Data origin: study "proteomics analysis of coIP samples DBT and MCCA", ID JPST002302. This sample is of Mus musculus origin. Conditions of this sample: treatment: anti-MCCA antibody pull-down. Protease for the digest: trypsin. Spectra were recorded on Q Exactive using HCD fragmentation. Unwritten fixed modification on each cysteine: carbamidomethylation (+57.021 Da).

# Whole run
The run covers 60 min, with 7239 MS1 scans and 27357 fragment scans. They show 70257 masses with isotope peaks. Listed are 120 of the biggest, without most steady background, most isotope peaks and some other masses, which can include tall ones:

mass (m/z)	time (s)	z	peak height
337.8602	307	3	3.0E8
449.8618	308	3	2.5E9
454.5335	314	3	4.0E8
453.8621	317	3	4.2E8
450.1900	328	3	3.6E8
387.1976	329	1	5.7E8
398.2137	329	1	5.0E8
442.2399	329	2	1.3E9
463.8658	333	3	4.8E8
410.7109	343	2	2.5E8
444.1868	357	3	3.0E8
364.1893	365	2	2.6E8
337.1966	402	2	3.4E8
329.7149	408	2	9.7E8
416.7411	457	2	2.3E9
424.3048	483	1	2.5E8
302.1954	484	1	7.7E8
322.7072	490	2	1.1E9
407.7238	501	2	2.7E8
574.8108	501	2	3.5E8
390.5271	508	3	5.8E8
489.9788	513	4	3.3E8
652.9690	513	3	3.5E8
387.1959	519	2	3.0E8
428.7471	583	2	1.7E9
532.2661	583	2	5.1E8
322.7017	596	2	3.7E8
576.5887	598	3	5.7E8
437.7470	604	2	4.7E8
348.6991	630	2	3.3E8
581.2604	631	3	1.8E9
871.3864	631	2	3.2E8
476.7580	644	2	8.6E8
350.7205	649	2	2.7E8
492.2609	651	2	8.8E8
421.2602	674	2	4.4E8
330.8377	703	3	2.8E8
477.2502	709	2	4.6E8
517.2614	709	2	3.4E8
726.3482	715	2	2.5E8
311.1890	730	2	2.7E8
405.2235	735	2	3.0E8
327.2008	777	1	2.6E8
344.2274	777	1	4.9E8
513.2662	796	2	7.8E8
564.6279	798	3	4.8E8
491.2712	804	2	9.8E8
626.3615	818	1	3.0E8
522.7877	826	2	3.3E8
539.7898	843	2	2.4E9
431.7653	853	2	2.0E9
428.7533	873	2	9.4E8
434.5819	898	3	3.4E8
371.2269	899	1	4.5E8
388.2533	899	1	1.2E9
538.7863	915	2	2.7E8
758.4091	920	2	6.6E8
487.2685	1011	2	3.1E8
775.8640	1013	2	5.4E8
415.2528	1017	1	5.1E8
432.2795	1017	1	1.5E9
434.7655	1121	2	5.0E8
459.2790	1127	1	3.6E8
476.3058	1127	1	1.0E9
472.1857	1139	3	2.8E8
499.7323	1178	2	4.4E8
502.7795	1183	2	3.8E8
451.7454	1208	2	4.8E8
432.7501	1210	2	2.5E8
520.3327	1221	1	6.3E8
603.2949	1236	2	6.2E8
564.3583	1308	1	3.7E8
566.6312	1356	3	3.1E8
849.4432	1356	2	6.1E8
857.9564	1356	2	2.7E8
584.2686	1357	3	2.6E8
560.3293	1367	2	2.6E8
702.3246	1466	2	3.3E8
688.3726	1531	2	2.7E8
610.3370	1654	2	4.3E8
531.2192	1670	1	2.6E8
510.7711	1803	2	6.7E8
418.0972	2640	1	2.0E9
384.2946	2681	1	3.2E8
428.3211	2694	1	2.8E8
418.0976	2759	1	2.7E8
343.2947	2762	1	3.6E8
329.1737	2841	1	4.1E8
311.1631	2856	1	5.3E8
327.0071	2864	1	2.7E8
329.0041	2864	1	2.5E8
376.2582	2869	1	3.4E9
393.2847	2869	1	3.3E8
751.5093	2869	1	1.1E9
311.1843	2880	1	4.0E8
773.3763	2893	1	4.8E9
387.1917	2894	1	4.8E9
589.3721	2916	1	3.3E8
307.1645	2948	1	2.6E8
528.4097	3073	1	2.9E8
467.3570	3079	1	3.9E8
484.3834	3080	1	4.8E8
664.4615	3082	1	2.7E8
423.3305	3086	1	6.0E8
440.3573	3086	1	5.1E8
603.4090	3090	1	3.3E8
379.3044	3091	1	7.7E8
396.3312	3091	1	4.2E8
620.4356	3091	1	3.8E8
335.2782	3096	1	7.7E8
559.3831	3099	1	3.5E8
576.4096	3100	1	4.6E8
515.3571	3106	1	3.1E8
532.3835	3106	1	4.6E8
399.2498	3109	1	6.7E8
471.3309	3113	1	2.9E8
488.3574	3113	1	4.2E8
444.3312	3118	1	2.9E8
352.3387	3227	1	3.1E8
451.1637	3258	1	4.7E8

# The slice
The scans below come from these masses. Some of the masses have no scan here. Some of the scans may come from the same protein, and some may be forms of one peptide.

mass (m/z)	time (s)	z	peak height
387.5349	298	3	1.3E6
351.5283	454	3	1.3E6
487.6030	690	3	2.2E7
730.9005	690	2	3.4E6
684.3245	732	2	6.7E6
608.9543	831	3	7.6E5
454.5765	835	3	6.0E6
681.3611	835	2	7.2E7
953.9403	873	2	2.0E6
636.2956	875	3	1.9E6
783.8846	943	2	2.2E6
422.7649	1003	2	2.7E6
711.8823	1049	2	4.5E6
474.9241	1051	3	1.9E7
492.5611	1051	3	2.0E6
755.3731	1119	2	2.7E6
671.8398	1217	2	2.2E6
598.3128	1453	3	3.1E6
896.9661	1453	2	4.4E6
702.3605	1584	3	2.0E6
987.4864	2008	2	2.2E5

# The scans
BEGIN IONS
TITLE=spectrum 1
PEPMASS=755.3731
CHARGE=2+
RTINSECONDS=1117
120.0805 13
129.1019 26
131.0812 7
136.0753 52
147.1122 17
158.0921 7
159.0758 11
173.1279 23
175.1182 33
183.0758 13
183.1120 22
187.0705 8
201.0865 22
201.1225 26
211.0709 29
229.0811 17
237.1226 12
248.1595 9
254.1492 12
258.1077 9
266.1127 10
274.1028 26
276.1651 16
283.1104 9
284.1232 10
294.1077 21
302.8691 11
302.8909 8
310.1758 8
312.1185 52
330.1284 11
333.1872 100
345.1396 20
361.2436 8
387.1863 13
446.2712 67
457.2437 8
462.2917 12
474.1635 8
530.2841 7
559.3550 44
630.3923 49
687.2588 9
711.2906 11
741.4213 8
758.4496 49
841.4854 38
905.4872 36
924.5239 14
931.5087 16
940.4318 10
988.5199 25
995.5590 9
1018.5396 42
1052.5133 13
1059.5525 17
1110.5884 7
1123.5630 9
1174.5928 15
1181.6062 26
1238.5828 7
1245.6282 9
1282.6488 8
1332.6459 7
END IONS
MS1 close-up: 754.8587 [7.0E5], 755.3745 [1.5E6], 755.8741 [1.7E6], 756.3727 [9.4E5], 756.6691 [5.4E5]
Assignments:
- y1+ +R, 175.12
- y2+ +T, 276.17
- y3+ +G, 333.19
- y4+ +L, 446.27
- y5+ +L, 559.36
- y6+ +A, 630.39
- y7+ +Q, 758.45
- y8+ +M[Oxidation], 905.49
- y9+ +M[Oxidation], 1052.51
- y10+ +A, 1123.56
- y11+ +D, 1238.58
- b2+ +IS, 201.12
- b4+ +AD, 387.19
- y1-NH3+, 158.09
- y7-NH3+, 741.42
- y8-CH4SO+, 841.49
- y9-CH4SO+, 988.52
- y10-CH4SO+, 1059.55
- y11-CH4SO+, 1174.59
- y12-CH4SO+, 1245.63
- y13-CH4SO+, 1332.65
- b2-H2O+, 183.11
- b3-H2O+, 254.15
- a2+, 173.13
- int. SA-CO, 131.08
- int. SA, 159.08
- int. AD, 187.07
- int. ADA, 258.11
- int. SAD, 274.10
- int. SADA, 345.14
Call: ISADAM[Oxidation]M[Oxidation]QALLGTR
Confidence: 99%
Protein: Troponin I, cardiac muscle (Tnni3, P48787)

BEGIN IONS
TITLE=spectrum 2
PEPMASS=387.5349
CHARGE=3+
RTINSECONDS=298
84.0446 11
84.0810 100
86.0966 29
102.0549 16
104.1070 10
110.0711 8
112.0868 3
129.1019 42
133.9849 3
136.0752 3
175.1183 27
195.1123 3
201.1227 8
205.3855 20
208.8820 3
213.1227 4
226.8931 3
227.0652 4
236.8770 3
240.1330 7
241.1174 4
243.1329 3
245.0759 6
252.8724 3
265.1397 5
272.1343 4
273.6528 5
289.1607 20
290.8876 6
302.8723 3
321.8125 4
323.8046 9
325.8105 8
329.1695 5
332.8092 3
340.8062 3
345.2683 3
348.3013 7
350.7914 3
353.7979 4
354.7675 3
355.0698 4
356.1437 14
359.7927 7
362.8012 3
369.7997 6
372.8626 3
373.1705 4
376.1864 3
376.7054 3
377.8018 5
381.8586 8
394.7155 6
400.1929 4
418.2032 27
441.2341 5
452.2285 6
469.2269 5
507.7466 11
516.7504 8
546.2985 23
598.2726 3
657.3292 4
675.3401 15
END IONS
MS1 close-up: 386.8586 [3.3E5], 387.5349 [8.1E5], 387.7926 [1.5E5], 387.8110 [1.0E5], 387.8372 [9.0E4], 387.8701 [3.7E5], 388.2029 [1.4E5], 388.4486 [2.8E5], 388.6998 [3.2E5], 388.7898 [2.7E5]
Assignments:
- y1+ +R, 175.12
- y2+ +N, 289.16
- y3+ +E, 418.20
- y4+ +K, 546.30
- y4++, 273.65
- y5+ +E, 675.34
- y6++ +I, 394.72
- y7++ +D, 452.23
- y8++ +E, 516.75
- b3+ +KED, 373.17
- y2-NH3+, 272.13
- y3-H2O+, 400.19
- y4-NH3++, 265.14
- y5-H2O+, 657.33
- y5-H2O++, 329.17
- y8-H2O++, 507.75
- b2-H2O+, 240.13
- b2-NH3+, 241.12
- b3-NH3+, 356.14
- b4-NH3+, 469.23
- b5-NH3+, 598.27
- precursor-NH3+++, 381.86
- int. ED-H2O, 227.07
- int. IE, 243.13
- int. ED, 245.08
- Imm-E-H2O, 84.04
- Imm-K-NH3, 84.08
- Imm-L/I, 86.10
- Imm-E, 102.05
- Imm-R-NH3, 112.09
Call: KEDIEKENR
Confidence: 99%
Protein: Troponin I, cardiac muscle (Tnni3, P48787)

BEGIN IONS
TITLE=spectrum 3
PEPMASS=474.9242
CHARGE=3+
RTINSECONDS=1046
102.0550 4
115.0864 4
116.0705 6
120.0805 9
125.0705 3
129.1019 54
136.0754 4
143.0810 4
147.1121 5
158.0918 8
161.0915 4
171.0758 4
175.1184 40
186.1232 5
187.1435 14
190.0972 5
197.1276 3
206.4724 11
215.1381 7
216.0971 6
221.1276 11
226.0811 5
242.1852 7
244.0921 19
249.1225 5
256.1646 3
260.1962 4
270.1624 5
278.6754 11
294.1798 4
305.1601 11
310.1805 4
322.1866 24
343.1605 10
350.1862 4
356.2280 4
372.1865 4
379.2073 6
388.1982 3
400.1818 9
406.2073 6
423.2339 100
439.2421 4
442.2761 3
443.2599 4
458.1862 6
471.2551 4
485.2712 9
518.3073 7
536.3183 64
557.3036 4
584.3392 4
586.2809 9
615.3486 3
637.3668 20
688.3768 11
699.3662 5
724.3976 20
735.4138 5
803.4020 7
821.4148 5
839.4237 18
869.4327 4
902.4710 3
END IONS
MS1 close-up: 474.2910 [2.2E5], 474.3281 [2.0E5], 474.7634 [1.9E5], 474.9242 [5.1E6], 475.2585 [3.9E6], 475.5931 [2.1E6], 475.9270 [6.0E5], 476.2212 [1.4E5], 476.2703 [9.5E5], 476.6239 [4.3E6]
Assignments:
- y1+ +R, 175.12
- y2+ +F, 322.19
- y3+ +T, 423.23
- y4+ +L, 536.32
- y5+ +T, 637.37
- y6+ +S, 724.40
- y7+ +D, 839.42
- b2+ +IK, 242.19
- b3+ +N, 356.23
- b4+ +E, 485.27
- b5+ +V, 584.34
- b6+ +D, 699.37
- b6++, 350.19
- y1-NH3+, 158.09
- y2-NH3+, 305.16
- y3-NH3+, 406.21
- y4-H2O+, 518.31
- y5-H2O++, 310.18
- y7-H2O+, 821.41
- b8-H2O+, 869.43
- int. TL-CO, 187.14
- int. TL-H2O, 197.13
- int. TL, 215.14
- int. NE-CO, 216.10
- int. TF-CO, 221.13
- int. NE-H2O, 226.08
- int. NE, 244.09
- int. TF, 249.12
- int. NEV, 343.16
- int. KNE, 372.19
- int. NEVD, 458.19
- int. KNEV, 471.26
- Imm-E, 102.06
- Imm-F, 120.08
Call: IKNEVDSTLTFR
Confidence: 98%
Protein: Succinate dehydrogenase [ubiquinone] iron-sulfur subunit, mitochondrial (Sdhb, Q9CQA3)

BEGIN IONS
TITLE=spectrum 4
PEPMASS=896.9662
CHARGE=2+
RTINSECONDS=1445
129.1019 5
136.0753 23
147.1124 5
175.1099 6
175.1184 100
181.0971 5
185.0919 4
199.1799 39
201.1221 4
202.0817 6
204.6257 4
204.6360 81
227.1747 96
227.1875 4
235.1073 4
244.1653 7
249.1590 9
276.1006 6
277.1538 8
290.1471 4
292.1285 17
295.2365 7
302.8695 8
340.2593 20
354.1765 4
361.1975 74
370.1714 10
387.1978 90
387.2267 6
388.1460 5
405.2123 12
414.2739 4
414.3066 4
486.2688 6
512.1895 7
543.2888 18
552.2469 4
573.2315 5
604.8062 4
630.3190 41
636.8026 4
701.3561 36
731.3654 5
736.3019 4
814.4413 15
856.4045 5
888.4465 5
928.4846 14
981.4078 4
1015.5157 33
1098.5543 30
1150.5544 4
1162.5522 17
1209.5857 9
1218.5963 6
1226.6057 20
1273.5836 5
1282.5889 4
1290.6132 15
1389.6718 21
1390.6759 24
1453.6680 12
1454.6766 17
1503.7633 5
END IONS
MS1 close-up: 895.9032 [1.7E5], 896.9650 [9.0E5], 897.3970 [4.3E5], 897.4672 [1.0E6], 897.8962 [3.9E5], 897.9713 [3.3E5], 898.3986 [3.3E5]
Assignments:
- y1+ +R, 175.12
- y2+ +D, 290.15
- y3+ +P, 387.20
- y4+ +V, 486.27
- y5+ +G, 543.29
- y6+ +S, 630.32
- y7+ +A, 701.36
- y8+ +L, 814.44
- y9+ +N, 928.48
- y10+ +S, 1015.52
- y11+ +M[Oxidation], 1162.55
- y12+ +Q, 1290.61
- y13+ +Y, 1453.67
- b2+ +LL, 227.17
- b3+ +I, 340.26
- y3-NH3+, 370.17
- y11-CH4SO+, 1098.55
- y12-CH4SO+, 1226.61
- y12-NH3+, 1273.58
- y12-H2O++, 636.80
- y13-CH4SO+, 1389.67
- a2+, 199.18
- precursor-NH3++, 888.45
- int. SN, 202.08
- int. IY-CO, 249.16
- int. QM[Oxidation], 276.10
- int. IY, 277.15
- int. YQ, 292.13
- int. IYQ, 405.21
- int. IYQM[Oxidation], 552.25
- Imm-Y, 136.08
- y13-CH4SO+ iso1, 1390.68
- y13+ iso1, 1454.68
Call: LLIYQM[Oxidation]SNLASGVPDR
Confidence: 50%
Other contenders: LLLYQM[Oxidation]SNLASGVPDR [50%]
The I/L forms fit the peaks equally well.
Protein: Ig kappa chain V-II region 17S29.1 (P03976)

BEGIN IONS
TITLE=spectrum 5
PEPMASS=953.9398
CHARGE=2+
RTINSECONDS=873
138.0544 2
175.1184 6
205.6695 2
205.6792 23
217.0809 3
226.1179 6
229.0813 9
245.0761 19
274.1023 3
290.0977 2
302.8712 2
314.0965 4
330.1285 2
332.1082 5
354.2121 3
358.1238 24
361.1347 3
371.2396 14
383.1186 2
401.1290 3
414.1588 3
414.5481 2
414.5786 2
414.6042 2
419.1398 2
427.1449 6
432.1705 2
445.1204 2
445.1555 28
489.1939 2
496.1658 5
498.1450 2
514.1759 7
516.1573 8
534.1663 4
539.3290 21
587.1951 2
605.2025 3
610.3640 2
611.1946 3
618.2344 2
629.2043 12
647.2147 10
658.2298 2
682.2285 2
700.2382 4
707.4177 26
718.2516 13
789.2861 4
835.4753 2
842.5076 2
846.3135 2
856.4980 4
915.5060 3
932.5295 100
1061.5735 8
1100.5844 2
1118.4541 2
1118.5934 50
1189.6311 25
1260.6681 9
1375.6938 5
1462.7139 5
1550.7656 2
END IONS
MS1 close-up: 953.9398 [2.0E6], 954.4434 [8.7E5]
Assignments:
- y1+ +R, 175.12
- y3+ +PV, 371.24
- y5+ +PA, 539.33
- y6+ +A, 610.36
- y7+ +P, 707.42
- y8+ +Q, 835.48
- y9+ +P, 932.53
- y10+ +E, 1061.57
- y11+ +G, 1118.59
- y12+ +A, 1189.63
- y13+ +A, 1260.67
- y14+ +D, 1375.69
- y15+ +S, 1462.71
- b2+ +[Acetyl]-AD, 229.08
- b3+ +E, 358.12
- b4+ +S, 445.16
- b6+ +SD, 647.21
- b7+ +A, 718.25
- b8+ +A, 789.29
- b9+ +G, 846.31
- y3-NH3+, 354.21
- y9-NH3+, 915.51
- y11-H2O+, 1100.58
- b4-H2O+, 427.14
- b5-H2O+, 514.18
- b6-H2O+, 629.20
- b7-H2O+, 700.24
- a3+, 330.13
- int. ES, 217.08
- int. PQ, 226.12
- int. DE, 245.08
- int. SDA, 274.10
- int. SSD, 290.10
- int. DES-H2O, 314.10
- int. DES, 332.11
- int. SSDA, 361.13
- int. DESS, 419.14
Call: [Acetyl]-ADESSDAAGEPQPAPAPVR
Confidence: 99%
Protein: Troponin I, cardiac muscle (Tnni3, P48787)

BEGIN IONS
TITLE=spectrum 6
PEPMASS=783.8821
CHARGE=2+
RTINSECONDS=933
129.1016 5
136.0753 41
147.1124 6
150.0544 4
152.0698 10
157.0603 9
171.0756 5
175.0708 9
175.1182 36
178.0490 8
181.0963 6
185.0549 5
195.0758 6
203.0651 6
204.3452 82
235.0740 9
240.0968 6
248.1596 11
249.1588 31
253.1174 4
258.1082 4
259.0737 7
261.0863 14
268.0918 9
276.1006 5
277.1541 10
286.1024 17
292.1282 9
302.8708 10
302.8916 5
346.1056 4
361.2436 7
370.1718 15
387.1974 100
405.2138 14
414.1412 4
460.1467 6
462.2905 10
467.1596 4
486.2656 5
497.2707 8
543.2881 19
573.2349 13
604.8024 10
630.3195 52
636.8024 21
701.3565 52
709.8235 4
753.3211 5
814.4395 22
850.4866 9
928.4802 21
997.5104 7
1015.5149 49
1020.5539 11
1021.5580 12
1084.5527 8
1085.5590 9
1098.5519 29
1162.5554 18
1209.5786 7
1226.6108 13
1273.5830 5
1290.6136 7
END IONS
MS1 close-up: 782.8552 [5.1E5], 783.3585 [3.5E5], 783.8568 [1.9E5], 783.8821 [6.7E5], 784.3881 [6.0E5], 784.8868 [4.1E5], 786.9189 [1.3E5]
Assignments:
- y1+ +R, 175.12
- y3+ +PD, 387.20
- y4+ +V, 486.27
- y5+ +G, 543.29
- y6+ +S, 630.32
- y7+ +A, 701.36
- y8+ +L, 814.44
- y9+ +N, 928.48
- y10+ +S, 1015.51
- y11+ +M[Oxidation], 1162.56
- y12+ +Q, 1290.61
- b2+ +IY, 277.15
- b3+ +Q, 405.21
- b6+ +M[Oxidation]SN, 753.32
- y3-NH3+, 370.17
- y10-H2O+, 997.51
- y11-CH4SO+, 1098.55
- y12-CH4SO+, 1226.61
- y12-NH3+, 1273.58
- y12-H2O++, 636.80
- a2+, 249.16
- int. M[Oxidation]S, 235.07
- int. QM[Oxidation], 276.10
- int. YQ, 292.13
- Imm-Y, 136.08
Call: IYQM[Oxidation]SNLASGVPDR
Confidence: 50%
Other contenders: LYQM[Oxidation]SNLASGVPDR [50%]
The I/L forms fit the peaks equally well.
Protein: Ig kappa chain V-II region 17S29.1 (P03976)

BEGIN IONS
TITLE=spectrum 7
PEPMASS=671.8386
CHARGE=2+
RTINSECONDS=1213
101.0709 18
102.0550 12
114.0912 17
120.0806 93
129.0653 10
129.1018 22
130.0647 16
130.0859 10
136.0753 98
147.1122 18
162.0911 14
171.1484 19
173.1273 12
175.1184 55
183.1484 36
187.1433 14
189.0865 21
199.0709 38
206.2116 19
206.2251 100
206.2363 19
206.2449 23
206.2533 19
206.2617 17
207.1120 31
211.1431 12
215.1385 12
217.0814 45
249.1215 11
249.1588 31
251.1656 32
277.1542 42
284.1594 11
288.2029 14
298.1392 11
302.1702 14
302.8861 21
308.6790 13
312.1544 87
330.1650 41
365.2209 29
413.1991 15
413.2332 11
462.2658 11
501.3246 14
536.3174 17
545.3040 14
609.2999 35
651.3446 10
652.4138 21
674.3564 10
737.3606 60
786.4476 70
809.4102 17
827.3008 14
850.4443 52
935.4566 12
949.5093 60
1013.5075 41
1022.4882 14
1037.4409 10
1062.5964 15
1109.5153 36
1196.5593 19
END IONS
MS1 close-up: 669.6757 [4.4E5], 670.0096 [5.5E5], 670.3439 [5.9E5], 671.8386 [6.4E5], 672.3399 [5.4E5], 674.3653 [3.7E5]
Assignments:
- y1+ +R, 175.12
- y2+ +L, 288.20
- y4+ +SS, 462.27
- y5+ +M[Oxidation], 609.30
- y6+ +Q, 737.36
- y7+ +L, 850.44
- y8+ +Y, 1013.51
- b2+ +N[Deamidated]T, 217.08
- b3+ +L, 330.17
- y5-CH4SO+, 545.30
- y7-CH4SO+, 786.45
- y8-CH4SO+, 949.51
- y9-CH4SO+, 1062.60
- b2-H2O+, 199.07
- b3-H2O+, 312.15
- a2+, 189.09
- a3+, 302.17
- Imm-Q, 101.07
- Imm-Y, 136.08
Call: N[Deamidated]TLYLQM[Oxidation]SSLR
Confidence: 98%
Protein: Ig heavy chain V region 5-76 (P18529)

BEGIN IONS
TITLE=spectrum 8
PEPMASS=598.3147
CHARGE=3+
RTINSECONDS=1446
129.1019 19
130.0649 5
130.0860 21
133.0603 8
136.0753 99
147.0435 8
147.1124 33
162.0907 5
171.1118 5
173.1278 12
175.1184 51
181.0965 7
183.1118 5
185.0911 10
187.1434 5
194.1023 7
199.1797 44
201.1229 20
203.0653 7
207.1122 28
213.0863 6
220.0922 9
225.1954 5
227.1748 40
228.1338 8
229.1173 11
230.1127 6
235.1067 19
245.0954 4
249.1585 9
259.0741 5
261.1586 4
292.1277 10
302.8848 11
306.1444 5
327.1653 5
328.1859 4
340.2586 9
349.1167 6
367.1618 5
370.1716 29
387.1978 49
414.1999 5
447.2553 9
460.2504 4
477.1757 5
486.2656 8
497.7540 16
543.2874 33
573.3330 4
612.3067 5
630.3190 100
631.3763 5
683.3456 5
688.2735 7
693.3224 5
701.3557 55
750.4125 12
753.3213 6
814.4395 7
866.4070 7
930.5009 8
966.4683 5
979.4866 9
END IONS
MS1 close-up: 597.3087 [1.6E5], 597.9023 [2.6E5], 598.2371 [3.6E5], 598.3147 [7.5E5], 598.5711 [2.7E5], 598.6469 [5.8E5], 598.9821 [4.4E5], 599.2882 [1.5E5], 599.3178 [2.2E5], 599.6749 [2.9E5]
Assignments:
- y1+ +R, 175.12
- y3+ +PD, 387.20
- y3++, 194.10
- y4+ +V, 486.27
- y5+ +G, 543.29
- y6+ +S, 630.32
- y7+ +A, 701.36
- y8+ +L, 814.44
- b2+ +LL, 227.17
- b3+ +I, 340.26
- b5+ +YQ, 631.38
- b8+ +M[Oxidation]SN, 979.49
- y3-NH3+, 370.17
- y6-H2O+, 612.31
- y7-H2O+, 683.35
- a2+, 199.18
- int. PD-CO, 185.09
- int. PD, 213.09
- int. NL, 228.13
- int. YQ, 292.13
- int. M[Oxidation]SN, 349.12
- int. QM[Oxidation]SN, 477.18
- Imm-Y, 136.08
Call: LLIYQM[Oxidation]SNLASGVPDR
Confidence: 50%
Other contenders: LLLYQM[Oxidation]SNLASGVPDR [50%]
The I/L forms fit the peaks equally well.
Protein: Ig kappa chain V-II region 17S29.1 (P03976)

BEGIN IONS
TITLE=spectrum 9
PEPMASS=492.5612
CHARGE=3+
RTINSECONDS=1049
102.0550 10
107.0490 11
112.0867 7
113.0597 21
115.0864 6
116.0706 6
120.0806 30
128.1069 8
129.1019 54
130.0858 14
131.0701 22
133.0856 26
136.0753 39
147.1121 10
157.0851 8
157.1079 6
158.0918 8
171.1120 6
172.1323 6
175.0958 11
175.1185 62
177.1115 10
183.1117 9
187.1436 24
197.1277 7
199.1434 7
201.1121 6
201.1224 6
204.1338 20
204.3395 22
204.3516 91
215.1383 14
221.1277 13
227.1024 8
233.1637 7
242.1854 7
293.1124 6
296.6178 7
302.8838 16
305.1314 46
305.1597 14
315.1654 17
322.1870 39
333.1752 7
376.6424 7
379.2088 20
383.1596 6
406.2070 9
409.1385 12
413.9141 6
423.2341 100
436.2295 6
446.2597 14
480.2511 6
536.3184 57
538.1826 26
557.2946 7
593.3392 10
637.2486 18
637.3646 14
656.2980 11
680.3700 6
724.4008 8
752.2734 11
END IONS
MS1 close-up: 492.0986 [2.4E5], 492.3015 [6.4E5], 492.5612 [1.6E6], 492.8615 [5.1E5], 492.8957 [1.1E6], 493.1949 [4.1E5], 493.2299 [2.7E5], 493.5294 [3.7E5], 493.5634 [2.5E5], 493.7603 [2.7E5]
Relative to scan 3, the neutral mass is about 52.91 Da heavier. Shared peaks include scan 3's b2+, y1+, y2+, y3+, y4+, y5+ and y6+. Moved by the same mass, divided by the ion's charge: that scan's b4+ to 538.18, b5+ to 637.25, b6+ to 752.27, b6++ to 376.64.
Assignments:
- y1+ +R, 175.12
- y2+ +F, 322.19
- y3+ +T, 423.23
- y4+ +L, 536.32
- y5+ +T, 637.36
- y6+ +S, 724.40
- b2+ +IK, 242.19
- b4+ +NE[Cation:Fe], 538.18
- b5+ +V, 637.25
- b6+ +D, 752.27
- b6++, 376.64
- y1-H2O+, 157.11
- y1-NH3+, 158.09
- y2-NH3+, 305.16
- y3-NH3+, 406.21
- Imm-R-NH3, 112.09
- Imm-F, 120.08
Call: IKNEVDSTLTFR plus an iron(III) ion in place of three protons (+52.911 Da), site not determined
Confidence: 90%
Protein: Succinate dehydrogenase [ubiquinone] iron-sulfur subunit, mitochondrial (Sdhb, Q9CQA3)

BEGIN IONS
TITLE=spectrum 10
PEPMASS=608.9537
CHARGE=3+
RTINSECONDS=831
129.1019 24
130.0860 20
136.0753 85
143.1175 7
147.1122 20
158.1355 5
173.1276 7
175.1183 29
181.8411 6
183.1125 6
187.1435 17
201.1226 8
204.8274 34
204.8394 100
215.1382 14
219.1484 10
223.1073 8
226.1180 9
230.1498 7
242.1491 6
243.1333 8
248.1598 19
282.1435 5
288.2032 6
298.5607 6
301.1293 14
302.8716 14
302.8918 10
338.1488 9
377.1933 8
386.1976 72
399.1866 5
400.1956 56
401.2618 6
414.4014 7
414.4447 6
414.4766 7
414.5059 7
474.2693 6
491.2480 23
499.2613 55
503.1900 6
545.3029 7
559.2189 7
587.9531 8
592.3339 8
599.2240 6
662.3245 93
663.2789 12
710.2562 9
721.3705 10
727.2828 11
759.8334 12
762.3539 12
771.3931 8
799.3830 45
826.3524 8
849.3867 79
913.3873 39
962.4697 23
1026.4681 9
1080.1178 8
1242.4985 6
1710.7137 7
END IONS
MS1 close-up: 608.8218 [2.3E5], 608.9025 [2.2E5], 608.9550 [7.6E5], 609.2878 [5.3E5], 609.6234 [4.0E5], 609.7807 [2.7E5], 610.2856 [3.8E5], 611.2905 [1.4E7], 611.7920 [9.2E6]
Assignments:
- y1+ +R, 175.12
- y2+ +M[Dioxidation], 338.15
- y4+ +NM[Oxidation], 599.22
- y5+ +Q, 727.28
- y6+ +V, 826.35
- y7+ +S, 913.39
- y8+ +I, 1026.47
- b4+, 499.26
- b5+ +Y, 662.32
- b6+ +H, 799.38
- b6++, 400.20
- y5-NH3+, 710.26
- y6-CH4SO+, 762.35
- y7-CH4SO+, 849.39
- y8-CH4SO+, 962.47
- b8-H2O++, 491.25
- a6+, 771.39
- Imm-Y, 136.08
Call: NRLDYHISVQNM[Oxidation]M[Dioxidation]R
Confidence: 90%
Protein: ATP synthase peripheral stalk subunit b, mitochondrial (Atp5pb, Q9CQQ7)

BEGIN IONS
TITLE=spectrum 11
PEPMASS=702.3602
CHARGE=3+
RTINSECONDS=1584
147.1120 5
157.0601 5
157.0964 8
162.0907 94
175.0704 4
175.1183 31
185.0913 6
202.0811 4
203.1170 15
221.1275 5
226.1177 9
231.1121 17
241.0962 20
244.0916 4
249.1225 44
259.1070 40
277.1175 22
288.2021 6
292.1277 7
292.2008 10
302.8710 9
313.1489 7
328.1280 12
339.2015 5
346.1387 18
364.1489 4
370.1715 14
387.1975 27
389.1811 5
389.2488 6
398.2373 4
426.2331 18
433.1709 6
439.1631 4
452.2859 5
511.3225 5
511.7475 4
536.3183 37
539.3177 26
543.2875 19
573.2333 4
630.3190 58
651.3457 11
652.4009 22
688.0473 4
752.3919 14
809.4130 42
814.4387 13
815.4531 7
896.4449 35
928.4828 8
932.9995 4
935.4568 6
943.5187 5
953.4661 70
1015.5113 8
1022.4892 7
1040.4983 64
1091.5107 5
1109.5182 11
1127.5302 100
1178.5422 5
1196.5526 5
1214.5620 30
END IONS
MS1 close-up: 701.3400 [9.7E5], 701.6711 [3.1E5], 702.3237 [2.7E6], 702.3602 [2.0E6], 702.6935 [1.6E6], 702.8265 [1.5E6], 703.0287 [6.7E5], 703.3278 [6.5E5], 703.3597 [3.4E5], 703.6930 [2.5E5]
Assignments:
- y1+ +R, 175.12
- y3+ +PD, 387.20
- y5+ +GV, 543.29
- y6+ +S, 630.32
- y8+ +LA, 814.44
- y9+ +N, 928.48
- y10+ +S, 1015.51
- b2+ +SP, 185.09
- b3+ +Q, 313.15
- b4+ +L, 426.23
- b5+ +L, 539.32
- b6+ +I, 652.40
- b8+ +YQ, 943.52
- y3-NH3+, 370.17
- a2+, 157.10
- a4+, 398.24
- a5+, 511.32
- int. PQL, 339.20
- int. YQM[Oxidation], 439.16
- int. PQLL, 452.29
Call: SPQLLIYQM[Oxidation]SNLASGVPDR
Confidence: 50%
Other contenders: SPQLLLYQM[Oxidation]SNLASGVPDR [50%]
The I/L forms fit the peaks equally well.
Protein: Ig kappa chain V-II region 17S29.1 (P03976)

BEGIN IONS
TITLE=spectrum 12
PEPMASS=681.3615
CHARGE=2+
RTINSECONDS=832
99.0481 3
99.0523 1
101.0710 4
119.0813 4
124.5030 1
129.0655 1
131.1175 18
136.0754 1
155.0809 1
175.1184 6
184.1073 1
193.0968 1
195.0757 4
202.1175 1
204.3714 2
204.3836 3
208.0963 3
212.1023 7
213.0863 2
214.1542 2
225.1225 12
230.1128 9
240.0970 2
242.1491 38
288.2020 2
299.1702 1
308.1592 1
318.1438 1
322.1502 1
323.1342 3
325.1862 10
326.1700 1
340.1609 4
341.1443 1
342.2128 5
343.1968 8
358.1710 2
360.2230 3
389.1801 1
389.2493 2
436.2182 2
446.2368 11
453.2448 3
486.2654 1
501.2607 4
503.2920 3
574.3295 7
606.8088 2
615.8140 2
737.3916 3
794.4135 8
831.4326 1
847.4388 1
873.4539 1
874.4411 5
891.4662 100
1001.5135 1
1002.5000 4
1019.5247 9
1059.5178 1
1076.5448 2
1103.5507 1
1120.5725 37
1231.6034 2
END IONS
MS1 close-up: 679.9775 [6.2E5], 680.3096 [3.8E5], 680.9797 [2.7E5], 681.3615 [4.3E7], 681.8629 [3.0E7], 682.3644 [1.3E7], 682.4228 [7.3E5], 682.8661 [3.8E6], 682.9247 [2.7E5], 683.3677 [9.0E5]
Assignments:
- y1+ +R, 175.12
- y2+ +L, 288.20
- y3+ +T, 389.25
- y4+ +N, 503.29
- y5+ +A, 574.33
- y6+ +Y, 737.39
- y7+ +G, 794.41
- y8+ +P, 891.47
- y8++, 446.24
- y9+ +Q, 1019.52
- y10+ +T, 1120.57
- b2+ +IQ, 242.15
- b3+ +T, 343.20
- y4-NH3+, 486.27
- y8-H2O+, 873.45
- y8-NH3+, 874.44
- y9-H2O+, 1001.51
- y9-NH3+, 1002.50
- y9-H2O++, 501.26
- y10-NH3+, 1103.55
- y11-NH3+, 1231.60
- y11-H2O++, 615.81
- b2-NH3+, 225.12
- b3-H2O+, 325.19
- b3-NH3+, 326.17
- b4-H2O+, 453.24
- a2+, 214.15
- int. PG, 155.08
- int. QT-CO, 202.12
- int. QT-H2O, 212.10
- int. QT, 230.11
- int. PGY, 318.14
- int. QTQ-H2O, 340.16
- int. QTQ, 358.17
- int. PGYA, 389.18
- Imm-Q, 101.07
- Imm-Y, 136.08
Call: IQTQPGYANTLR
Confidence: 99%
Protein: Solute carrier family 25 member 3 (Slc25a3, Q8VEM8)

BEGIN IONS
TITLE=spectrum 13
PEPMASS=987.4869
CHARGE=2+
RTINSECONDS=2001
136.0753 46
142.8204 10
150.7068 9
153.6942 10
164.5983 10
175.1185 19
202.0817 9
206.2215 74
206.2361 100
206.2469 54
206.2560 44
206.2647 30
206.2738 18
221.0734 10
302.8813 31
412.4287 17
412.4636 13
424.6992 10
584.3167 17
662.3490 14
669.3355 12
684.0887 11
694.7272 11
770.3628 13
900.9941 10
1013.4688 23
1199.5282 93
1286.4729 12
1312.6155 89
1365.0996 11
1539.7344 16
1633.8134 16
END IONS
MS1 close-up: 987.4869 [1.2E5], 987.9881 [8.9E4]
Assignments:
- y1+ +R, 175.12
- y4+ +YLW[Dioxidation], 669.34
- y7+ +ENT, 1013.47
- y9+ +GE, 1199.53
- y10+ +L, 1312.62
- y12+ +NI, 1539.73
- y12++, 770.36
- b6+, 662.35
- Imm-Y, 136.08
Call: ALYSNILGEENTYLW[Dioxidation]R
Confidence: 40%
Other contenders: something unlisted [60%]
Protein: Solute carrier family 25 member 3 (Slc25a3, Q8VEM8), if the peptide is right

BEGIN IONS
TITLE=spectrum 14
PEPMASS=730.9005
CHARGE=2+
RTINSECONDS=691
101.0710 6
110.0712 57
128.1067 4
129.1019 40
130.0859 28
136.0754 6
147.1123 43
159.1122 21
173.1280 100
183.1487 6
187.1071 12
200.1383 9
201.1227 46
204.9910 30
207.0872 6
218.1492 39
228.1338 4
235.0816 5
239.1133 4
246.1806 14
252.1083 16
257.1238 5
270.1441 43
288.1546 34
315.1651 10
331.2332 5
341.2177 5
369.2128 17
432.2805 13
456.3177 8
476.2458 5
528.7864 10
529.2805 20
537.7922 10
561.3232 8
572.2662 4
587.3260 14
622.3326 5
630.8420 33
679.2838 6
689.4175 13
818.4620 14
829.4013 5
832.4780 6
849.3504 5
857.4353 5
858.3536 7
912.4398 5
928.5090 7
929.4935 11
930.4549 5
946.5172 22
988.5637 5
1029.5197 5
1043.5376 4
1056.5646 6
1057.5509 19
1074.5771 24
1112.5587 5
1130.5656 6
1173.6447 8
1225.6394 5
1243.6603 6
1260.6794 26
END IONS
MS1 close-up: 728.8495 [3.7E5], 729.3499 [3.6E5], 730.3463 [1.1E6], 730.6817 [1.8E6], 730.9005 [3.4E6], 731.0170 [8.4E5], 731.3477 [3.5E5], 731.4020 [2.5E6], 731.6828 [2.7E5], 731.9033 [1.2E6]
Assignments:
- y1+ +K, 147.11
- y2+ +A, 218.15
- y3+ +I, 331.23
- y4+ +T, 432.28
- y5+ +E, 561.32
- y6+ +K, 689.42
- y7+ +E, 818.46
- y8+ +Q, 946.52
- y9+ +Q, 1074.58
- y9++, 537.79
- y10+ +V, 1173.64
- y10++, 587.33
- y11+ +S, 1260.68
- y11++, 630.84
- b2+ +SI, 201.12
- b3+ +S, 288.15
- b9+, 1029.52
- b10+ +T, 1130.57
- b11+ +I, 1243.66
- b11++, 622.33
- y1-H2O+, 129.10
- y1-NH3+, 130.09
- y2-H2O+, 200.14
- y8-H2O+, 928.51
- y8-NH3+, 929.49
- y9-H2O+, 1056.56
- y9-NH3+, 1057.55
- y9-H2O++, 528.79
- y9-NH3++, 529.28
- b3-H2O+, 270.14
- b4-H2O+, 369.21
- b10-H2O+, 1112.56
- b11-H2O+, 1225.64
- a2+, 173.13
- int. SV-CO, 159.11
- int. SV, 187.11
- int. VQ, 228.13
- int. QQ, 257.12
- int. SVQ, 315.17
- Imm-Q, 101.07
Call: SISVQQEKETIAK
Confidence: 99%
Protein: ATP synthase peripheral stalk subunit b, mitochondrial (Atp5pb, Q9CQQ7)

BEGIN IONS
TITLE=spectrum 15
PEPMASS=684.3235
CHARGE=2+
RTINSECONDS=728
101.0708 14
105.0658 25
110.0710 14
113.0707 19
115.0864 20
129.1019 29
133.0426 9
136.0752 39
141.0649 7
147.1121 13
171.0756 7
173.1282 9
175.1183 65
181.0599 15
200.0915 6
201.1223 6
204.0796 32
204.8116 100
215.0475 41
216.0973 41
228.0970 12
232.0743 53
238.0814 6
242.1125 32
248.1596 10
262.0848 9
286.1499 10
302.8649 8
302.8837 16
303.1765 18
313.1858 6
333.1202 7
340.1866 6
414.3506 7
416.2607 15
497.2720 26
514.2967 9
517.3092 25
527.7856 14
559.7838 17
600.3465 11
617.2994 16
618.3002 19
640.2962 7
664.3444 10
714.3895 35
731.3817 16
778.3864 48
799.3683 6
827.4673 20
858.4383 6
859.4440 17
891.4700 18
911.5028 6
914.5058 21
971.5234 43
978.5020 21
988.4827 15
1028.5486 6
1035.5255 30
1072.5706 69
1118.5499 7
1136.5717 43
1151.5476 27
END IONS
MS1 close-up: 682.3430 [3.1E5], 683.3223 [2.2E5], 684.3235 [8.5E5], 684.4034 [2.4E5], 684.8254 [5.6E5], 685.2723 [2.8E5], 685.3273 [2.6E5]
Assignments:
- y1+ +R, 175.12
- y2+ +Q, 303.18
- y3+ +L, 416.26
- y4+ +T, 517.31
- y5+ +M[Oxidation], 664.34
- y6+ +N, 778.39
- y7+ +L, 891.47
- y8+ +S, 978.50
- y9+ +G, 1035.53
- y10+ +T, 1136.57
- b2+ +AC, 232.07
- b3+ +T, 333.12
- y2-NH3+, 286.15
- y5-CH4SO+, 600.35
- y6-CH4SO+, 714.39
- y7-CH4SO+, 827.47
- y8-CH4SO+, 914.51
- y9-CH4SO+, 971.52
- y10-CH4SO+, 1072.57
- y10-H2O+, 1118.55
- y10-H2O++, 559.78
- y11-NH3++, 640.30
- a2+, 204.08
- Imm-Q, 101.07
- Imm-C(cam), 133.04
Call: ACTGSLNM[Oxidation]TLQR
Confidence: 99%
Protein: PDZ and LIM domain protein 5 (Pdlim5, Q8CI51)

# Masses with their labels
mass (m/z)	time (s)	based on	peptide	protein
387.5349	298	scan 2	KEDIEKENR	Tnni3
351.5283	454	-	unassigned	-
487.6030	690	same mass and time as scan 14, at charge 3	SISVQQEKETIAK	Atp5pb
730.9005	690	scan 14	SISVQQEKETIAK	Atp5pb
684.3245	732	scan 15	ACTGSLNM[Oxidation]TLQR	Pdlim5
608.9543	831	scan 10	NRLDYHISVQNM[Oxidation]M[Dioxidation]R	Atp5pb
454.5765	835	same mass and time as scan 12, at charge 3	IQTQPGYANTLR	Slc25a3
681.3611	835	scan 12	IQTQPGYANTLR	Slc25a3
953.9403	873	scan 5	[Acetyl]-ADESSDAAGEPQPAPAPVR	Tnni3
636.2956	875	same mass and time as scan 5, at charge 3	[Acetyl]-ADESSDAAGEPQPAPAPVR	Tnni3
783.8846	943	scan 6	IYQM[Oxidation]SNLASGVPDR (I or L uncertain)	Ig kappa chain V-II region 17S29.1 (P03976)
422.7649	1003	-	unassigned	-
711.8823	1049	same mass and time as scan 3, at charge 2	IKNEVDSTLTFR	Sdhb
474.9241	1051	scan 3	IKNEVDSTLTFR	Sdhb
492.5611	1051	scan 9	IKNEVDSTLTFR with an iron(III) ion in place of three protons (+52.911 Da) (unlocalised)	Sdhb
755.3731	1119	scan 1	ISADAM[Oxidation]M[Oxidation]QALLGTR	Tnni3
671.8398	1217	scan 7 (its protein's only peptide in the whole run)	N[Deamidated]TLYLQM[Oxidation]SSLR	Ig heavy chain V region 5-76 (P18529) (rests on one peptide)
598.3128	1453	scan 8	LLIYQM[Oxidation]SNLASGVPDR (I or L uncertain)	Ig kappa chain V-II region 17S29.1 (P03976)
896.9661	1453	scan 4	LLIYQM[Oxidation]SNLASGVPDR (I or L uncertain)	Ig kappa chain V-II region 17S29.1 (P03976)
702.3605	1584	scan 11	SPQLLIYQM[Oxidation]SNLASGVPDR (I or L uncertain)	Ig kappa chain V-II region 17S29.1 (P03976)
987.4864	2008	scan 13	ALYSNILGEENTYLW[Dioxidation]R (only a guess)	Slc25a3, if the peptide is right

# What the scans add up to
- Scans 1, 2 and 5: 3 peptides of Troponin I, cardiac muscle (Tnni3, P48787). These scans cover residues 2-20, 150-163 and 179-187 of its 211 residues.
- Scans 4, 6, 8 and 11: 3 peptides of Ig kappa chain V-II region 17S29.1 (P03976). These scans cover residues 48-66 of its 113 residues.
- Scans 10 and 14: 2 peptides of ATP synthase peripheral stalk subunit b, mitochondrial (Atp5pb, Q9CQQ7). These scans cover residues 195-208 and 226-238 of its 256 residues.